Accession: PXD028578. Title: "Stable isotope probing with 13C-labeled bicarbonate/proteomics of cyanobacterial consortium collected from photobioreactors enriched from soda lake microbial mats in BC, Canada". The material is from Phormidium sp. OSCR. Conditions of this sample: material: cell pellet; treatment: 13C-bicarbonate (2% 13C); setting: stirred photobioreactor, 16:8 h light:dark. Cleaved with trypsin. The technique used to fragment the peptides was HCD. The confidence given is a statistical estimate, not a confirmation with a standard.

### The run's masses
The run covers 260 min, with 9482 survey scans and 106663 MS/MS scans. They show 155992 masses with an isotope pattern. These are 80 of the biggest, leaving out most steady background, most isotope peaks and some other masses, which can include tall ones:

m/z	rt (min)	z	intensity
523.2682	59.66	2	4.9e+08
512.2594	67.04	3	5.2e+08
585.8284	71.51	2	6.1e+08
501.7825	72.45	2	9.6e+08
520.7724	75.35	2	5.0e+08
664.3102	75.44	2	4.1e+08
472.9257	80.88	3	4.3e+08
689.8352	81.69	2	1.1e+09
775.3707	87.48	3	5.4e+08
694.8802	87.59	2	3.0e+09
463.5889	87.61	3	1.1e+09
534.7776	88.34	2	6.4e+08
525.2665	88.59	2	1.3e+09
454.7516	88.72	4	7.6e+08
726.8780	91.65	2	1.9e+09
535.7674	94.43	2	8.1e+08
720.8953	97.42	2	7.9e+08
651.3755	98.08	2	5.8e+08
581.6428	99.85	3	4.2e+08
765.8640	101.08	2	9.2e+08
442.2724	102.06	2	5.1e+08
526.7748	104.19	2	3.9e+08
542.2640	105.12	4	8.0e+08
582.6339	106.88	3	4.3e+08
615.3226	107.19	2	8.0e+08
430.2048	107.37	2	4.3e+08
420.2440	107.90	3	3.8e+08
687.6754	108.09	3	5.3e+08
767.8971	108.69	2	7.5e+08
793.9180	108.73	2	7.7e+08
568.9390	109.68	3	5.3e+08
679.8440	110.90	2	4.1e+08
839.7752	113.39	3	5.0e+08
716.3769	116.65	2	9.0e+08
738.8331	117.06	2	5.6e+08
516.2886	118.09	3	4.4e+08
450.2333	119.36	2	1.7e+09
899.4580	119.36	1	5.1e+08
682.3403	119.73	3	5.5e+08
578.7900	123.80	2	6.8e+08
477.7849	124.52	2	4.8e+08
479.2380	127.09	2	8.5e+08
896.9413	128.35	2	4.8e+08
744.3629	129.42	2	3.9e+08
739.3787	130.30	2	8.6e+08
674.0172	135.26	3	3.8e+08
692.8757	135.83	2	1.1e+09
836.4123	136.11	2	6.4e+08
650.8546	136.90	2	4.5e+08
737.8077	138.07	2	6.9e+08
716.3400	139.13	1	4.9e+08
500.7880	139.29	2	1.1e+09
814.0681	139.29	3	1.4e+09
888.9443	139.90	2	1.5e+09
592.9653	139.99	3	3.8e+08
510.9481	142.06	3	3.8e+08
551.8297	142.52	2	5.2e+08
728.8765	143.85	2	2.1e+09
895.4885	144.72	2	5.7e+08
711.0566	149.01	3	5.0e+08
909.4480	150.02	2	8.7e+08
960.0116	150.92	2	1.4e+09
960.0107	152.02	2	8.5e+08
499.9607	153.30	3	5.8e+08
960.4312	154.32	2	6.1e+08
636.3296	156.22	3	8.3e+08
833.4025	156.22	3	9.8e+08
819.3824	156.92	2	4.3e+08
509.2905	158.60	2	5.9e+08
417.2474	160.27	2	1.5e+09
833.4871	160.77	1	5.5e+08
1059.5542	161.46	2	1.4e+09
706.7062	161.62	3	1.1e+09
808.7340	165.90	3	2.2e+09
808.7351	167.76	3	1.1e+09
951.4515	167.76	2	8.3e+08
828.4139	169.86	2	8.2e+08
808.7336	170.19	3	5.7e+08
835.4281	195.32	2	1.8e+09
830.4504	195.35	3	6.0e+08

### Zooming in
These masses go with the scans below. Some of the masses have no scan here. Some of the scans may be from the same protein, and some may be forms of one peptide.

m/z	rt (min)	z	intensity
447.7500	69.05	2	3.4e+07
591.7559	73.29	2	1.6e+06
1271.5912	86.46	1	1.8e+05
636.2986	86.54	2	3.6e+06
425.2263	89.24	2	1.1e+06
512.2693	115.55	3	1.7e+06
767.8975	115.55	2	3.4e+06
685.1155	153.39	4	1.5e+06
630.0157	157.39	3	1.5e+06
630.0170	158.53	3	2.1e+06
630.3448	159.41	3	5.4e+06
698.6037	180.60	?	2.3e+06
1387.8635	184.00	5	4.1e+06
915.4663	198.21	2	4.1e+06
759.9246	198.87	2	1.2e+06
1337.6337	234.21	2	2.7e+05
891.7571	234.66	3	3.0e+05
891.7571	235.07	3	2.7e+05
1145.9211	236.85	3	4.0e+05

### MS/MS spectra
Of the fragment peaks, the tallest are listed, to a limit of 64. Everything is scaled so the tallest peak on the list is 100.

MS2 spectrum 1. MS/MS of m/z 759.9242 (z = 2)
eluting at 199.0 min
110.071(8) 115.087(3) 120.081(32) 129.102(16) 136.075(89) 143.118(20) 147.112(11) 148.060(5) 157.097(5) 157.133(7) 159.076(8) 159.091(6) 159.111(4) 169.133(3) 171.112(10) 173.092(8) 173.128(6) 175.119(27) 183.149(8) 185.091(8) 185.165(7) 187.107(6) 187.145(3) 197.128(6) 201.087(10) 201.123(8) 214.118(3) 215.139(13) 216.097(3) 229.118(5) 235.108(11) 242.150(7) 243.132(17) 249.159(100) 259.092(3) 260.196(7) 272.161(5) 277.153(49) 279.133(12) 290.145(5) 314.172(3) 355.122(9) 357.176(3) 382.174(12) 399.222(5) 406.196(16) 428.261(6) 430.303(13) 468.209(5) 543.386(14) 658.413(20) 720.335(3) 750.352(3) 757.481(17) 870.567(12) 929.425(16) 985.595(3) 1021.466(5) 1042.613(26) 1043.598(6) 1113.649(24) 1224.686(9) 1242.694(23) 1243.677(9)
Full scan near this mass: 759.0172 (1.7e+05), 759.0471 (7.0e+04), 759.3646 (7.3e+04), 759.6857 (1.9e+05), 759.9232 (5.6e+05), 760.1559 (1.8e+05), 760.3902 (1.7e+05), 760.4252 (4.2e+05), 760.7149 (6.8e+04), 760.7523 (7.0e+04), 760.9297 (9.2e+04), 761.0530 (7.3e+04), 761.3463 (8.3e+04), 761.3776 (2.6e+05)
Peptide: no confident match

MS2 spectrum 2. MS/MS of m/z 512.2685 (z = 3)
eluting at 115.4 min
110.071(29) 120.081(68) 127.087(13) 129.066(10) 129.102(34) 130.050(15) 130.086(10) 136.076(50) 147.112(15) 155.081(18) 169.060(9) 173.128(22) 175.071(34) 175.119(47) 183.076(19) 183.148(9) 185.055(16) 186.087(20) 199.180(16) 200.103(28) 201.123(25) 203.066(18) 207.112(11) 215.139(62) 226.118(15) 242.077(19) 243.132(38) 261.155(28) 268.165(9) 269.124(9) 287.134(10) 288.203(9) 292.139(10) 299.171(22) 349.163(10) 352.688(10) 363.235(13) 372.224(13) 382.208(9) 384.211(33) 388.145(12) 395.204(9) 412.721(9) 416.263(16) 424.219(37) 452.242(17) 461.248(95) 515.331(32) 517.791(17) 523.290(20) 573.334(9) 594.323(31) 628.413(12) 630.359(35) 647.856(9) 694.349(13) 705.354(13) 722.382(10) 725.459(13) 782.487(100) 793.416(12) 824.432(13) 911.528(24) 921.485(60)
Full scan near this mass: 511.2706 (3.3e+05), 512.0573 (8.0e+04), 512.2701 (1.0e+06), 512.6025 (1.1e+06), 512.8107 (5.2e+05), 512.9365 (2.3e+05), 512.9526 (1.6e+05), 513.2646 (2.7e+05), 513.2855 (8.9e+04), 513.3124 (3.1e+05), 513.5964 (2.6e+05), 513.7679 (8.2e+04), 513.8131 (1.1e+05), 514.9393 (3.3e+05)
Peptide: DSGQLIPGHGGILDR
ID confidence: 99%
Not ruled out: -
From: Phosphatidate cytidylyltransferase (Osc7112_0615, K9VAT9, Phormidium nigroviride)
Interpreted peaks: 110.071 is imm. H; 175.071 is a2; 175.119 is y1; 185.055 is b2-H2O; 203.066 is b2; 242.077 is b3-H2O; 268.165 is int(IPG); 292.139 is int(PGH); 299.171 is int(GQL); 349.163 is int(PGHG); 384.211 is y7^2+; 388.145 is b4; 412.721 is y8^2+; 452.242 is y9-H2O^2+; 461.248 is y9^2+; 517.791 is y10^2+; 573.334 is y5; 630.359 is y6; 694.349 is b7-NH3; 824.432 is y8; 921.485 is y9

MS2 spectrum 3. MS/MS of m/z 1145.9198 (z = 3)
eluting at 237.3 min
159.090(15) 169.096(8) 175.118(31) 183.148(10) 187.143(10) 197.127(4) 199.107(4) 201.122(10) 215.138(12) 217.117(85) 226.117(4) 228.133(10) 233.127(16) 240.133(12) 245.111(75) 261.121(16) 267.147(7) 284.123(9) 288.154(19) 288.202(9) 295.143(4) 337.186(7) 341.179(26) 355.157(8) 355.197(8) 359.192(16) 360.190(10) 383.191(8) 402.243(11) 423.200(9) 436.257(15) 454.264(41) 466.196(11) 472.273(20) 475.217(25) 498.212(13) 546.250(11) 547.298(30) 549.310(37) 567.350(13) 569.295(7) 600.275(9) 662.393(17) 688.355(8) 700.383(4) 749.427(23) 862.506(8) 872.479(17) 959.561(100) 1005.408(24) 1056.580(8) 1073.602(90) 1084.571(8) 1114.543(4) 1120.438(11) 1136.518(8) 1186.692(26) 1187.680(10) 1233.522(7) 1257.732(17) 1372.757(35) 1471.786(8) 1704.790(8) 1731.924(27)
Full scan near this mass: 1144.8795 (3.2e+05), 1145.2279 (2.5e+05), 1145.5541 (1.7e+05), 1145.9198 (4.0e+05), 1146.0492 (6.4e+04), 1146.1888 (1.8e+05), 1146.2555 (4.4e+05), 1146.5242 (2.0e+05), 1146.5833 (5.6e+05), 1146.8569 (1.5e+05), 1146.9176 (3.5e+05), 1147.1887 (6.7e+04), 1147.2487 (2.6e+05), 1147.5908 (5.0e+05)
Peptide: GTVTIIDPGEVDYTNEPYVDAINPLSIFNLR
ID confidence: 99%
Not ruled out: -
Interpreted peaks: 175.118 is y1; 187.143 is int(TI-CO); 197.127 is int(TI-H2O); 201.122 is int(TV); 215.138 is int(TI); 228.133 is int(IN); 233.127 is int(PY-CO); 240.133 is b3-H2O; 261.121 is int(PY); 284.123 is int(PGE); 288.202 is y2; 341.179 is b4-H2O; 359.192 is b4; 360.190 is int(PYV); 383.191 is int(IDPG); 402.243 is y3; 454.264 is b5-H2O; 472.273 is b5; 475.217 is int(PYVD); 546.250 is int(PYVDA); 549.310 is y4; 567.350 is b6-H2O; 662.393 is y5; 700.383 is b7; 749.427 is y6; 862.506 is y7; 959.561 is y8; 1056.580 is y9-NH3; 1073.602 is y9; 1186.692 is y10; 1257.732 is y11; 1372.757 is y12; 1704.790 is b16; 1731.924 is y15

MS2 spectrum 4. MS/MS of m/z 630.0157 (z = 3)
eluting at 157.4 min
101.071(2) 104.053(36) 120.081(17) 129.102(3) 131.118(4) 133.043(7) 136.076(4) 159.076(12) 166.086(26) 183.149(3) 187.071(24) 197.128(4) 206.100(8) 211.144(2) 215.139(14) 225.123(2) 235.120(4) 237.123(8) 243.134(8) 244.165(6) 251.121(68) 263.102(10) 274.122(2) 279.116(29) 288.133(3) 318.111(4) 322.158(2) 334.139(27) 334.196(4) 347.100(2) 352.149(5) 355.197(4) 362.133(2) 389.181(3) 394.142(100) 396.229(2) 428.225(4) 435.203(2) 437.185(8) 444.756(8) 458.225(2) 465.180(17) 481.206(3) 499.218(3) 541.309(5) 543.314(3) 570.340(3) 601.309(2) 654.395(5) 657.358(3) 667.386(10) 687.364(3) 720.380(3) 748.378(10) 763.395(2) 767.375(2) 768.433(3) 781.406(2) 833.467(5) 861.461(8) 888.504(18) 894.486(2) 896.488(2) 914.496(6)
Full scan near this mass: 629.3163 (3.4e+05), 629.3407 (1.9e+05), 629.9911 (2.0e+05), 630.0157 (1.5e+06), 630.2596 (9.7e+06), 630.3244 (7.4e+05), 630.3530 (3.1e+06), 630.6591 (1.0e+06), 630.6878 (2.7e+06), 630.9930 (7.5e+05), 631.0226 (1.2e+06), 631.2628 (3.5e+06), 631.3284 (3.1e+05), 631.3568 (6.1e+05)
Peptide: RPPSYFIIGSLNGIEPK
ID confidence: 90%
Not ruled out: -
Interpreted peaks: 120.081 is imm. F; 129.102 is y1-H2O; 136.076 is imm. Y; 244.165 is y2; 355.197 is y3-H2O; 543.314 is y5; 601.309 is b5; 657.358 is y6; 720.380 is a6; 748.378 is b6; 833.467 is a7; 861.461 is b7; 896.488 is y9-H2O; 914.496 is y9

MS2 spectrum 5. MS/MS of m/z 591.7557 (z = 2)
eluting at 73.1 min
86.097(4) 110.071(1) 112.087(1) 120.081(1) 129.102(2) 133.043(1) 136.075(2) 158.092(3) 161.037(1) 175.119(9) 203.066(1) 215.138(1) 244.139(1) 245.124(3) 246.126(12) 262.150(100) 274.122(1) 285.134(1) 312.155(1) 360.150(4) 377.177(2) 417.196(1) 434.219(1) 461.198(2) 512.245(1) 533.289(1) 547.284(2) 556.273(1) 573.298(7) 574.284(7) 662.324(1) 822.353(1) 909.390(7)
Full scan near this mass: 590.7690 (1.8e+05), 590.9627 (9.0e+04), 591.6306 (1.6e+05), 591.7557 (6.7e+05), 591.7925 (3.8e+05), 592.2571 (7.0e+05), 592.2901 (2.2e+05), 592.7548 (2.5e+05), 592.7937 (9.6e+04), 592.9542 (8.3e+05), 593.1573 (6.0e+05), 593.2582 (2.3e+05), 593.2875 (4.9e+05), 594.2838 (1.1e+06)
Peptide: C(+57.02)ISC(+57.02)EVC(+57.02)VR
ID confidence: 99%
Not ruled out: -
From: NAD(P)H-quinone oxidoreductase subunit I (ndhI, K9VFK2, Phormidium nigroviride)
Interpreted peaks: 86.097 is imm. L/I; 112.087 is imm. R-NH3; 133.043 is a1; 158.092 is y1-NH3; 175.119 is y1; 246.126 is a2; 274.122 is b2; 417.196 is y3-NH3; 434.219 is y3; 533.289 is y4; 662.324 is y5; 822.353 is y6; 909.390 is y7

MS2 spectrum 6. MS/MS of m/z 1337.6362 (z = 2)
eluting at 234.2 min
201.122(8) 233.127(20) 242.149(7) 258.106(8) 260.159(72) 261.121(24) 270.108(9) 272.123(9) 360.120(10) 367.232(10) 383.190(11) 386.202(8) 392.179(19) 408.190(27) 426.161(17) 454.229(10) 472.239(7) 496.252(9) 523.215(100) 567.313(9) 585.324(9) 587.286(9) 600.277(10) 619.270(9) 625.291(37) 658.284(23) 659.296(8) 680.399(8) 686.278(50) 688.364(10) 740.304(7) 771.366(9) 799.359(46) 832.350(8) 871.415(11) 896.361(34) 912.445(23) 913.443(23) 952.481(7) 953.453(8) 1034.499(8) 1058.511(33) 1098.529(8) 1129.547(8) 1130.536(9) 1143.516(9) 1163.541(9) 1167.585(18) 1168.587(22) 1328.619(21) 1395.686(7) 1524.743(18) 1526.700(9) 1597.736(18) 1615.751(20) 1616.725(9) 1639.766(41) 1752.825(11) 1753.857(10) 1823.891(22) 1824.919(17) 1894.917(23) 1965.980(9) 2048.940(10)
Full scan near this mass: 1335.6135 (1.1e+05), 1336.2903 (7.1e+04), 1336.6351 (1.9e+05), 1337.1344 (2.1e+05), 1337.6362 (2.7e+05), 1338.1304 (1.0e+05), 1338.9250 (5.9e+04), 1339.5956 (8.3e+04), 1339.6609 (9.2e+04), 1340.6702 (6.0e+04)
Peptide: NFSEETAAAIDEEVSKLVDEAYSR with an M+1 precursor
ID confidence: 90%
Not ruled out: -
Interpreted peaks: 408.190 is y3-NH3; 496.252 is y4; 625.291 is y5; 740.304 is y6; 832.350 is b8-H2O; 912.445 is y16^2+; 952.481 is y8; 1034.499 is b10; 1098.529 is y20^2+; 1167.585 is y10; 1168.587 is y10 iso1; 1328.619 is p-NH3^2+; 1395.686 is y12; 1524.743 is y13; 1639.766 is y14; 1752.825 is y15; 1823.891 is y16; 1894.917 is y17; 1965.980 is y18; 2048.940 is b19

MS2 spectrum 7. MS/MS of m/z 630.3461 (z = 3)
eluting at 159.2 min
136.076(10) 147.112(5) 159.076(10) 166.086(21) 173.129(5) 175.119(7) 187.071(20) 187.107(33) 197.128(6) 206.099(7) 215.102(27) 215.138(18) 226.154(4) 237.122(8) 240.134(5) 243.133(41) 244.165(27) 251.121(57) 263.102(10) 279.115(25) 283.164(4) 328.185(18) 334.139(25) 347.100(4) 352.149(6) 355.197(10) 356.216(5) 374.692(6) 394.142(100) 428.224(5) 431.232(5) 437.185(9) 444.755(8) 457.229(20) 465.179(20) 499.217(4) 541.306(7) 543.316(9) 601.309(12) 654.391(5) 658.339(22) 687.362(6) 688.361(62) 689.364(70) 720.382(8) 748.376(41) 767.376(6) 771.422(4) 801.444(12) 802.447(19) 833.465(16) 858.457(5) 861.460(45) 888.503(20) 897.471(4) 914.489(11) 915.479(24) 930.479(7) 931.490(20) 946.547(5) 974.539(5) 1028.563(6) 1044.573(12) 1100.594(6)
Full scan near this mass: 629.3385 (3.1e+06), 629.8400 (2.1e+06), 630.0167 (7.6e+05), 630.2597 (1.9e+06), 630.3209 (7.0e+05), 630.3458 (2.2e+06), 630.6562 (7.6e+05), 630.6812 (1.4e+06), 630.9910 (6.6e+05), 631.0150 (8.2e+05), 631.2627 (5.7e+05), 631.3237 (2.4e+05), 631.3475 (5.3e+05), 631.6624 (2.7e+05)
Against scan 4, this peptide measures about 0.99 Da heavier. The peaks in common include that scan's b5, b6, b7, y2 and y5. Moved by the same mass: scan 4's y6 to 658.339, y9 to 915.479.
Peptide: RPPSYFIIGSLN(+0.98)GIEPK
ID confidence: 99%
Not ruled out: -
Interpreted peaks: 136.076 is imm. Y; 147.112 is y1; 187.107 is y3^2+; 226.154 is y2-H2O; 244.165 is y2; 355.197 is y3-H2O; 374.692 is b6^2+; 431.232 is b7^2+; 543.316 is y5; 601.309 is b5; 658.339 is y6; 720.382 is a6; 748.376 is b6; 771.422 is y7; 833.465 is a7; 858.457 is y8; 861.460 is b7; 897.471 is y9-H2O; 915.479 is y9; 946.547 is a8; 974.539 is b8; 1028.563 is y10; 1100.594 is b10-H2O

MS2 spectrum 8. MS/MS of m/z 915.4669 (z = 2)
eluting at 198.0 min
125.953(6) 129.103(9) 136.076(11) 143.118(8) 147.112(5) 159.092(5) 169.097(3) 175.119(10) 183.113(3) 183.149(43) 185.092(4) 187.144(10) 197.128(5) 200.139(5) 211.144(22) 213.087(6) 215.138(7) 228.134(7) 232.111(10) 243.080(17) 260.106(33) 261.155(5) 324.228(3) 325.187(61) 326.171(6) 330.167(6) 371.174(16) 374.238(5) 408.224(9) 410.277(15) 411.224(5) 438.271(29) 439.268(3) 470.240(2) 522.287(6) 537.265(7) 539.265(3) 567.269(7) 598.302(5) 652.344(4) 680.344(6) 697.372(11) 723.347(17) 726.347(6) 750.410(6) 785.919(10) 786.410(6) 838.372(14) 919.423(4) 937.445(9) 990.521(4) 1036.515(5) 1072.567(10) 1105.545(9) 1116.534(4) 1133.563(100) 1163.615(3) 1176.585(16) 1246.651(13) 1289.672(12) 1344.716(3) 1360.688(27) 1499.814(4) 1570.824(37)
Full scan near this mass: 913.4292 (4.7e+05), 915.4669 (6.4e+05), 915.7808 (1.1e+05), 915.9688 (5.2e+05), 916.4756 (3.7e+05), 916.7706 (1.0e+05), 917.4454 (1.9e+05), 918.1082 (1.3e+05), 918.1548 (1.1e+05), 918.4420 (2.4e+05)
Peptide: VC(+57.02)PINLPVVDWEFNK
ID confidence: 99%
Not ruled out: -
From: NAD(P)H-quinone oxidoreductase subunit I (ndhI, K9VFK2, Phormidium nigroviride)
Interpreted peaks: 129.103 is y1-H2O; 147.112 is y1; 159.092 is imm. W; 183.149 is int(PI-CO); 197.128 is int(PV); 200.139 is int(IN-CO); 211.144 is int(PI); 228.134 is int(IN); 232.111 is a2; 260.106 is b2; 261.155 is y2; 325.187 is int(PIN); 371.174 is int(C(+57.02)PI); 408.224 is y3; 411.224 is int(PVVD); 438.271 is int(PINL); 470.240 is b4; 537.265 is y4; 567.269 is b5-NH3; 680.344 is b6-NH3; 697.372 is b6; 723.347 is y5; 726.347 is int(PVVDWE); 785.919 is y13^2+; 838.372 is y6; 919.423 is y7-H2O; 937.445 is y7; 1036.515 is y8; 1116.534 is y9-NH3; 1133.563 is y9; 1246.651 is y10; 1360.688 is y11; 1570.824 is y13

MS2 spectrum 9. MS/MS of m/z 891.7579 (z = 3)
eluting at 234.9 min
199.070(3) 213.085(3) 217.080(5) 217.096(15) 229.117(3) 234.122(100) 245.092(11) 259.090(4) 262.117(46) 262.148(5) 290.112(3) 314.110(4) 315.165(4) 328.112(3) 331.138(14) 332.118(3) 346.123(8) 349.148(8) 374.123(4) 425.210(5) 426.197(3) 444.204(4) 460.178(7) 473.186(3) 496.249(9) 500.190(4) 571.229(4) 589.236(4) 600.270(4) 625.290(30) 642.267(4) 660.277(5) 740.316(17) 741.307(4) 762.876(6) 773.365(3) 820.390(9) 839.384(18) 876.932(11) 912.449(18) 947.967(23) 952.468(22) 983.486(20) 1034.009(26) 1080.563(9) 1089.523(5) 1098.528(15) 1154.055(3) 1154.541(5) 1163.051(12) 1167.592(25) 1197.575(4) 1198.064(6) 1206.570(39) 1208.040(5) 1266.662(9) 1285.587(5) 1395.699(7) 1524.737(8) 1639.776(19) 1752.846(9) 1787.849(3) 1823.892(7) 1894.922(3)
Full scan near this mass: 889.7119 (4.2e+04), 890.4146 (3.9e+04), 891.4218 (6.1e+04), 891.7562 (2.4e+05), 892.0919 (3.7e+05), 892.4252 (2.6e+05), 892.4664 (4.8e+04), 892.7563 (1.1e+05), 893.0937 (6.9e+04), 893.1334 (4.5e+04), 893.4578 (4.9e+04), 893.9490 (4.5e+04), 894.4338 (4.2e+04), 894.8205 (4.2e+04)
Peptide: NFSEETAAAIDEEVSKLVDEAYSR
ID confidence: 99%
Not ruled out: -
Interpreted peaks: 199.070 is int(SE-H2O); 217.080 is int(SE); 229.117 is int(ID); 234.122 is a2; 245.092 is b2-NH3; 259.090 is int(EE); 262.117 is b2; 262.148 is y2; 315.165 is int(TAAA); 328.112 is int(SEE-H2O); 331.138 is b3-H2O; 332.118 is b3-NH3; 346.123 is int(SEE); 349.148 is b3; 425.210 is y3; 460.178 is b4-H2O; 473.186 is int(DEEV); 496.249 is y4; 625.290 is y5; 740.316 is y6; 762.876 is y13^2+; 820.390 is y14^2+; 839.384 is y7; 876.932 is y15^2+; 912.449 is y16^2+; 947.967 is y17^2+; 952.468 is y8; 983.486 is y18^2+; 1034.009 is y19^2+; 1080.563 is y9; 1089.523 is y20-H2O^2+; 1098.528 is y20^2+; 1154.055 is y21-H2O^2+; 1154.541 is y21-NH3^2+; 1163.051 is y21^2+; 1167.592 is y10; 1198.064 is y22-NH3^2+; 1266.662 is y11; 1395.699 is y12; 1524.737 is y13; 1639.776 is y14; 1752.846 is y15; 1823.892 is y16; 1894.922 is y17

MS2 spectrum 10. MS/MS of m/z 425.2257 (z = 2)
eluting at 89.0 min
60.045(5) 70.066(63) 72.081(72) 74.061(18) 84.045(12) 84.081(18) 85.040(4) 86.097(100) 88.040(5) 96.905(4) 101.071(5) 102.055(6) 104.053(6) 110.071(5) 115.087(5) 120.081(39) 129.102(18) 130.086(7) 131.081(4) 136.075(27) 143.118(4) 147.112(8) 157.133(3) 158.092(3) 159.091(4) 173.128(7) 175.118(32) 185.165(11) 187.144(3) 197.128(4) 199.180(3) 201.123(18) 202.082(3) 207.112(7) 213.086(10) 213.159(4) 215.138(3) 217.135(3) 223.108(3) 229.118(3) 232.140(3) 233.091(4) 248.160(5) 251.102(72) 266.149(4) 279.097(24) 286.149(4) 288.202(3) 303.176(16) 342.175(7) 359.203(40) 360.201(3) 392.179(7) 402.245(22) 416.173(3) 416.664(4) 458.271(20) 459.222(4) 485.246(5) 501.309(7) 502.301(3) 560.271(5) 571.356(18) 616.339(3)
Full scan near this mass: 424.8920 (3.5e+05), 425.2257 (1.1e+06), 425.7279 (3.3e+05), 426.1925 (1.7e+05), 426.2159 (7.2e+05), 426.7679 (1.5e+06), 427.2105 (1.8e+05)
Peptide: DYLVPSR
ID confidence: 45%
Not ruled out: something unlisted (confidence 55%)
From: Aspartate--tRNA(Asp/Asn) ligase (aspS, K9VNN2, Phormidium nigroviride), if the peptide is right
Interpreted peaks: 60.045 is imm. S; 70.066 is imm. P; 72.081 is imm. V; 86.097 is imm. L/I; 88.040 is a1; 136.075 is imm. Y; 158.092 is y1-NH3; 175.118 is y1; 185.165 is int(LV-CO); 197.128 is int(VP); 213.159 is int(LV); 251.102 is a2; 279.097 is b2; 342.175 is y3-NH3; 359.203 is y3; 392.179 is b3; 458.271 is y4; 571.356 is y5

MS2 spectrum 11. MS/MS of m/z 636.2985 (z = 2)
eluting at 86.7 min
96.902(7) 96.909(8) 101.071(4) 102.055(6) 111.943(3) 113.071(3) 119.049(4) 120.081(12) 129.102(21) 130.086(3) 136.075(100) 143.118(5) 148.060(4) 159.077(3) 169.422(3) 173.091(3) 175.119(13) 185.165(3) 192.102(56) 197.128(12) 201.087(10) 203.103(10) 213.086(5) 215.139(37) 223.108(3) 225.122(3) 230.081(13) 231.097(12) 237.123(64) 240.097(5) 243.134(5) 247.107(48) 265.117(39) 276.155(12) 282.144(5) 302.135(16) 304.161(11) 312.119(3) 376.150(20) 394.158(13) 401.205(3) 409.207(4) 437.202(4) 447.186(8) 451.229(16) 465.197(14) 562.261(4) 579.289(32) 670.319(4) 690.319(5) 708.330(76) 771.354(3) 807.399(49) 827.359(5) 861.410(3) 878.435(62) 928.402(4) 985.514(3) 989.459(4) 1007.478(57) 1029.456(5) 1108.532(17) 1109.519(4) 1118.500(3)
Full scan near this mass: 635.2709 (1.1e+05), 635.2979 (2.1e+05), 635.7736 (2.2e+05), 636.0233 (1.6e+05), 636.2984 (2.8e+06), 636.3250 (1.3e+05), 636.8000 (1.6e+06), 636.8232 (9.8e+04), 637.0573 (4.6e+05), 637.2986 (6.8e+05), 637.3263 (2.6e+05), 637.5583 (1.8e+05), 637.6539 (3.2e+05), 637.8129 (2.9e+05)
Peptide: YTEAVEQFRE
ID confidence: 99%
Not ruled out: -
Interpreted peaks: 101.071 is imm. Q; 102.055 is imm. E; 120.081 is imm. F; 136.075 is imm. Y; 148.060 is y1; 173.091 is int(EA-CO); 201.087 is int(EA); 203.103 is int(TE-CO); 213.086 is int(TE-H2O); 231.097 is int(TE); 237.123 is a2; 247.107 is b2-H2O; 265.117 is b2; 302.135 is int(TEA); 304.161 is y2; 376.150 is b3-H2O; 394.158 is b3; 401.205 is int(TEAV); 437.202 is a4; 447.186 is b4-H2O; 451.229 is y3; 465.197 is b4; 562.261 is y4-NH3; 579.289 is y4; 690.319 is y5-H2O; 708.330 is y5; 807.399 is y6; 861.410 is y7-NH3; 878.435 is y7; 989.459 is y8-H2O; 1007.478 is y8; 1108.532 is y9

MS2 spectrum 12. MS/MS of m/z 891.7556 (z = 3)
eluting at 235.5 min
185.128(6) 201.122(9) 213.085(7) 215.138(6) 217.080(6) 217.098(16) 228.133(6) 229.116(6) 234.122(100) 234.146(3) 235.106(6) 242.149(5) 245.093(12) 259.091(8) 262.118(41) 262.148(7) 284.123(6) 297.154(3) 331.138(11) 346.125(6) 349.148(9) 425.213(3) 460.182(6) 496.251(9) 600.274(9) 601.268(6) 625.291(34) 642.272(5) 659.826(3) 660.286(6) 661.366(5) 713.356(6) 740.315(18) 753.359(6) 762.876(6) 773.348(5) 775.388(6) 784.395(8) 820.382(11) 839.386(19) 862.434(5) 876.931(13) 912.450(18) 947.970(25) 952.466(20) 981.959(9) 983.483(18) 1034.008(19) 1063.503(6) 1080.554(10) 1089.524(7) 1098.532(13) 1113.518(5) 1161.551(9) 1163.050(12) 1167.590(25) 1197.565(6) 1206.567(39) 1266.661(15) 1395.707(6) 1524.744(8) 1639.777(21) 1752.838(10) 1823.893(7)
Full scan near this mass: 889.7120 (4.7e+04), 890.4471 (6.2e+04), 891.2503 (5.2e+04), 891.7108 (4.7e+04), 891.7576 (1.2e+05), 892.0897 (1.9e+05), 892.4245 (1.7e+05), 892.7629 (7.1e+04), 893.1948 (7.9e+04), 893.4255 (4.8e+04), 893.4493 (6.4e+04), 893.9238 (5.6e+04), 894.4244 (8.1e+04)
The same precursor as scan 9. The peaks in common include scan 9's y15^2+, y16, y16^2+, y17^2+, y18^2+, y19^2+, y20^2+ and y21^2+.
Peptide: NFSEETAAAIDEEVSKLVDEAYSR
ID confidence: 99%
Not ruled out: -
Interpreted peaks: 185.128 is int(AI); 201.122 is int(ID-CO); 217.080 is int(SE); 217.098 is int(FS-H2O); 229.116 is int(ID); 234.122 is a2; 235.106 is int(FS); 245.093 is b2-NH3; 259.091 is int(EE); 262.118 is b2; 262.148 is y2; 331.138 is b3-H2O; 346.125 is int(SEE); 349.148 is b3; 425.213 is y3; 460.182 is b4-H2O; 496.251 is y4; 625.291 is y5; 740.315 is y6; 762.876 is y13^2+; 820.382 is y14^2+; 839.386 is y7; 876.931 is y15^2+; 912.450 is y16^2+; 947.970 is y17^2+; 952.466 is y8; 983.483 is y18^2+; 1034.008 is y19^2+; 1080.554 is y9; 1089.524 is y20-H2O^2+; 1098.532 is y20^2+; 1163.050 is y21^2+; 1167.590 is y10; 1206.567 is b22^2+; 1266.661 is y11; 1395.707 is y12; 1524.744 is y13; 1639.777 is y14; 1752.838 is y15; 1823.893 is y16

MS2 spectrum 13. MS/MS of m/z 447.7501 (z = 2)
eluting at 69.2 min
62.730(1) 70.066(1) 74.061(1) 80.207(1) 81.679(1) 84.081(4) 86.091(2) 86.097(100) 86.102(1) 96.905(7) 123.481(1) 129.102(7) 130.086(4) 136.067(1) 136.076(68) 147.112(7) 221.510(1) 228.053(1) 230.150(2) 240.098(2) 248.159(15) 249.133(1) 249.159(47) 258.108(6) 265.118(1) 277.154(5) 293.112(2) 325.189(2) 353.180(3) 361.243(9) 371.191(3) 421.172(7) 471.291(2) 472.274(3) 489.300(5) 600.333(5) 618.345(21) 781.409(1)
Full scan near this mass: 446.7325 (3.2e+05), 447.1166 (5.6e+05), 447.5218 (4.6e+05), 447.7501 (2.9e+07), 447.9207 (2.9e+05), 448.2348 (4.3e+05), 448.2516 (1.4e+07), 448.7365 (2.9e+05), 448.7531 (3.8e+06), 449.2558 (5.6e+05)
Peptide: LYEQLTK
ID confidence: 99%
Not ruled out: -
Interpreted peaks: 74.061 is imm. T; 84.081 is imm. K-NH3; 86.097 is imm. L/I; 129.102 is y1-H2O; 130.086 is y1-NH3; 136.076 is imm. Y; 147.112 is y1; 230.150 is y2-H2O; 240.098 is int(EQ-H2O); 248.159 is y2; 249.159 is a2; 258.108 is int(EQ); 265.118 is int(YE-CO); 277.154 is b2; 293.112 is int(YE); 353.180 is int(EQL-H2O); 361.243 is y3; 371.191 is int(EQL); 421.172 is int(YEQ); 471.291 is y4-H2O; 472.274 is y4-NH3; 489.300 is y4; 600.333 is y5-H2O; 618.345 is y5; 781.409 is y6

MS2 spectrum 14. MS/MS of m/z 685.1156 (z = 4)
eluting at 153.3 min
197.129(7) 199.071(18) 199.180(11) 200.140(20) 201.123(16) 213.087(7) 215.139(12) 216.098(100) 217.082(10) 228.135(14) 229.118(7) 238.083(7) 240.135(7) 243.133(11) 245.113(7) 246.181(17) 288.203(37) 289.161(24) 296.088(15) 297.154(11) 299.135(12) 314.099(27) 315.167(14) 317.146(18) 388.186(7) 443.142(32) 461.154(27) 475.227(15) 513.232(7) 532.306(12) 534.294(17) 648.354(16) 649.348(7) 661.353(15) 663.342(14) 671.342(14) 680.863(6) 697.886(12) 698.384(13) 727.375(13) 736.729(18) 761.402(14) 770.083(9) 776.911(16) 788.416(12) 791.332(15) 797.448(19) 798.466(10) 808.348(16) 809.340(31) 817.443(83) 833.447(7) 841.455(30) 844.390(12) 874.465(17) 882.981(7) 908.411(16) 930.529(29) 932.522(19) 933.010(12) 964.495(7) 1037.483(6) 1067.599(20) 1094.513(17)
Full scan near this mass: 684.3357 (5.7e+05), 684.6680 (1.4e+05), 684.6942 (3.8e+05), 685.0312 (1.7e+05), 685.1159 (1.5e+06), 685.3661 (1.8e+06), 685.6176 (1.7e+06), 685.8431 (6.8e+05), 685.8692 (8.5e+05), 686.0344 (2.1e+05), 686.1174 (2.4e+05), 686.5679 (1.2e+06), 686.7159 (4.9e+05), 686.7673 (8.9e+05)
Peptide: SQTNVSEKVQEIVVEHLGVEASQVK
ID confidence: 99%
Not ruled out: -
Interpreted peaks: 199.071 is b2-NH3; 200.140 is int(VQ-CO); 201.123 is int(VE-CO); 215.139 is int(EI-CO); 216.098 is b2; 217.082 is int(SE); 228.135 is int(VQ); 229.118 is int(VE); 243.133 is int(EI); 246.181 is y2; 297.154 is int(TNV-H2O); 299.135 is b3-H2O; 315.167 is int(TNV); 317.146 is b3; 513.232 is b5-NH3; 532.306 is y5; 534.294 is y10^2+; 648.354 is y12^2+; 661.353 is y6; 663.342 is b12-H2O^2+; 680.863 is p-NH3^4+; 697.886 is y13^2+; 698.384 is y13^2+ iso1; 736.729 is y20^3+; 817.443 is y8; 841.455 is y23^3+; 874.465 is y16-NH3^2+; 882.981 is y16^2+; 930.529 is y9; 932.522 is y17^2+

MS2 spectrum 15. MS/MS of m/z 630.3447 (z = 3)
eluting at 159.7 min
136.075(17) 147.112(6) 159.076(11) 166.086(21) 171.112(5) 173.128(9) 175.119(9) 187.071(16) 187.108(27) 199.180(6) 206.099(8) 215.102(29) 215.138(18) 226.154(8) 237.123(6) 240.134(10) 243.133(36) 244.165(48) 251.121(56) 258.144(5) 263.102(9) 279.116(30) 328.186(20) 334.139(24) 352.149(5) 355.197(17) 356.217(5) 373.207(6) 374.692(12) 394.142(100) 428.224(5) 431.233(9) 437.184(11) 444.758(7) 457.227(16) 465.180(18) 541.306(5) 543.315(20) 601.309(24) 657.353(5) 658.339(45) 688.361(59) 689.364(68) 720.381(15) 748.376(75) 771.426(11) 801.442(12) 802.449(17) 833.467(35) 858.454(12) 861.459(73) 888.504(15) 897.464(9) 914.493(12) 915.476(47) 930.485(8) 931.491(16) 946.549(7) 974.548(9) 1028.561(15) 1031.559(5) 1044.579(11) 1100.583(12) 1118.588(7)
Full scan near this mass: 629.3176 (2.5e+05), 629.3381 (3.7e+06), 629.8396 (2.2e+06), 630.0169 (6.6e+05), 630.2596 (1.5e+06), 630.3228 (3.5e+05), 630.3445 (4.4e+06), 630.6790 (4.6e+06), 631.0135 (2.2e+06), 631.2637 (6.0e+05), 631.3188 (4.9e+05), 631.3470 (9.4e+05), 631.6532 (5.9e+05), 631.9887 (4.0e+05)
Same precursor as scan 7. Recurring here: scan 7's y2, y3^2+, y5, y6, y7, y8, y9 and y10.
Peptide: RPPSYFIIGSLN(+0.98)GIEPK
ID confidence: 99%
Not ruled out: -
Interpreted peaks: 136.075 is imm. Y; 147.112 is y1; 187.108 is y3^2+; 226.154 is y2-H2O; 240.134 is int(IGS-H2O); 244.165 is y2; 258.144 is int(IGS); 355.197 is y3-H2O; 373.207 is y3; 374.692 is b6^2+; 431.233 is b7^2+; 543.315 is y5; 601.309 is b5; 658.339 is y6; 720.381 is a6; 748.376 is b6; 771.426 is y7; 833.467 is a7; 858.454 is y8; 861.459 is b7; 897.464 is y9-H2O; 915.476 is y9; 946.549 is a8; 974.548 is b8; 1028.561 is y10; 1031.559 is b9; 1100.583 is b10-H2O; 1118.588 is b10

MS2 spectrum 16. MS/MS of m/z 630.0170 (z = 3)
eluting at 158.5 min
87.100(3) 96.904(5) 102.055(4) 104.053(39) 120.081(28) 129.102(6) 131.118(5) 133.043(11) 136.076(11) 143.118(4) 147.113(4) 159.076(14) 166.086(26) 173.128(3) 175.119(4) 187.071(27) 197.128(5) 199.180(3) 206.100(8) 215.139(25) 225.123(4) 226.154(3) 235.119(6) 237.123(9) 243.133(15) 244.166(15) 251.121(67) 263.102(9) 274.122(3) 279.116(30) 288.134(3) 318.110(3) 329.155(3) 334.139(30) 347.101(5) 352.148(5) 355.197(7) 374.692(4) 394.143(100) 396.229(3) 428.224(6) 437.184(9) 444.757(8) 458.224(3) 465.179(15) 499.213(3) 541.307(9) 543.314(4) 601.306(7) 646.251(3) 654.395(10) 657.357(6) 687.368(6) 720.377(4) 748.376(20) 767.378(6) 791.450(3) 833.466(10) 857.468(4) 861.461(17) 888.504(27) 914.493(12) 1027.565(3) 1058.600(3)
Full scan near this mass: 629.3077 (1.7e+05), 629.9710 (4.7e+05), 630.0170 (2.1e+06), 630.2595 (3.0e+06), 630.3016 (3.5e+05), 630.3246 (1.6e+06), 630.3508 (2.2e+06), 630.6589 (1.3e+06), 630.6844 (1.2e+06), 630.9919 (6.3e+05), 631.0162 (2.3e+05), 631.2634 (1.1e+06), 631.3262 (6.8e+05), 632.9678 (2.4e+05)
Same precursor as scan 4. Shared peaks include scan 4's b5, b6, b7, y2, y5, y6 and y9.
Peptide: RPPSYFIIGSLNGIEPK
ID confidence: 99%
Not ruled out: -
Interpreted peaks: 102.055 is imm. E; 120.081 is imm. F; 129.102 is y1-H2O; 136.076 is imm. Y; 147.113 is y1; 226.154 is y2-H2O; 244.166 is y2; 355.197 is y3-H2O; 374.692 is b6^2+; 543.314 is y5; 601.306 is b5; 657.357 is y6; 720.377 is a6; 748.376 is b6; 833.466 is a7; 857.468 is y8; 861.461 is b7; 914.493 is y9

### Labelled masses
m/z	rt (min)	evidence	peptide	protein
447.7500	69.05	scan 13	LYEQLTK	-
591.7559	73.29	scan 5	C(+57.02)ISC(+57.02)EVC(+57.02)VR	ndhI
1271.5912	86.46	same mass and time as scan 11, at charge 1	YTEAVEQFRE	-
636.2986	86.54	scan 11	YTEAVEQFRE	-
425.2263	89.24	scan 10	DYLVPSR (only a guess)	aspS, if the peptide is right
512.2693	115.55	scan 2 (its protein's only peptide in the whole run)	DSGQLIPGHGGILDR	Phosphatidate cytidylyltransferase (K9VAT9) (rests on one peptide)
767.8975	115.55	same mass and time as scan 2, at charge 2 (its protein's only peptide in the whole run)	DSGQLIPGHGGILDR	Phosphatidate cytidylyltransferase (K9VAT9) (rests on one peptide)
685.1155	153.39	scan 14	SQTNVSEKVQEIVVEHLGVEASQVK	-
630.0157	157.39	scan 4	RPPSYFIIGSLNGIEPK	-
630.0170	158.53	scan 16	RPPSYFIIGSLNGIEPK	-
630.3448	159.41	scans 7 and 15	RPPSYFIIGSLN(+0.98)GIEPK	-
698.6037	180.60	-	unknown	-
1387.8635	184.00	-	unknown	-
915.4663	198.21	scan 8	VC(+57.02)PINLPVVDWEFNK	ndhI
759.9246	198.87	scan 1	unknown	-
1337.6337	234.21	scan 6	NFSEETAAAIDEEVSKLVDEAYSR with an M+1 precursor	-
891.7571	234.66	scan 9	NFSEETAAAIDEEVSKLVDEAYSR	-
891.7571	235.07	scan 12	NFSEETAAAIDEEVSKLVDEAYSR	-
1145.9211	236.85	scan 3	GTVTIIDPGEVDYTNEPYVDAINPLSIFNLR	-

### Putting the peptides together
- Scans 5 and 8: 2 peptides of NAD(P)H-quinone oxidoreductase subunit I (ndhI, K9VFK2, Phormidium nigroviride). These scans cover residues 64-87 of its 191 residues.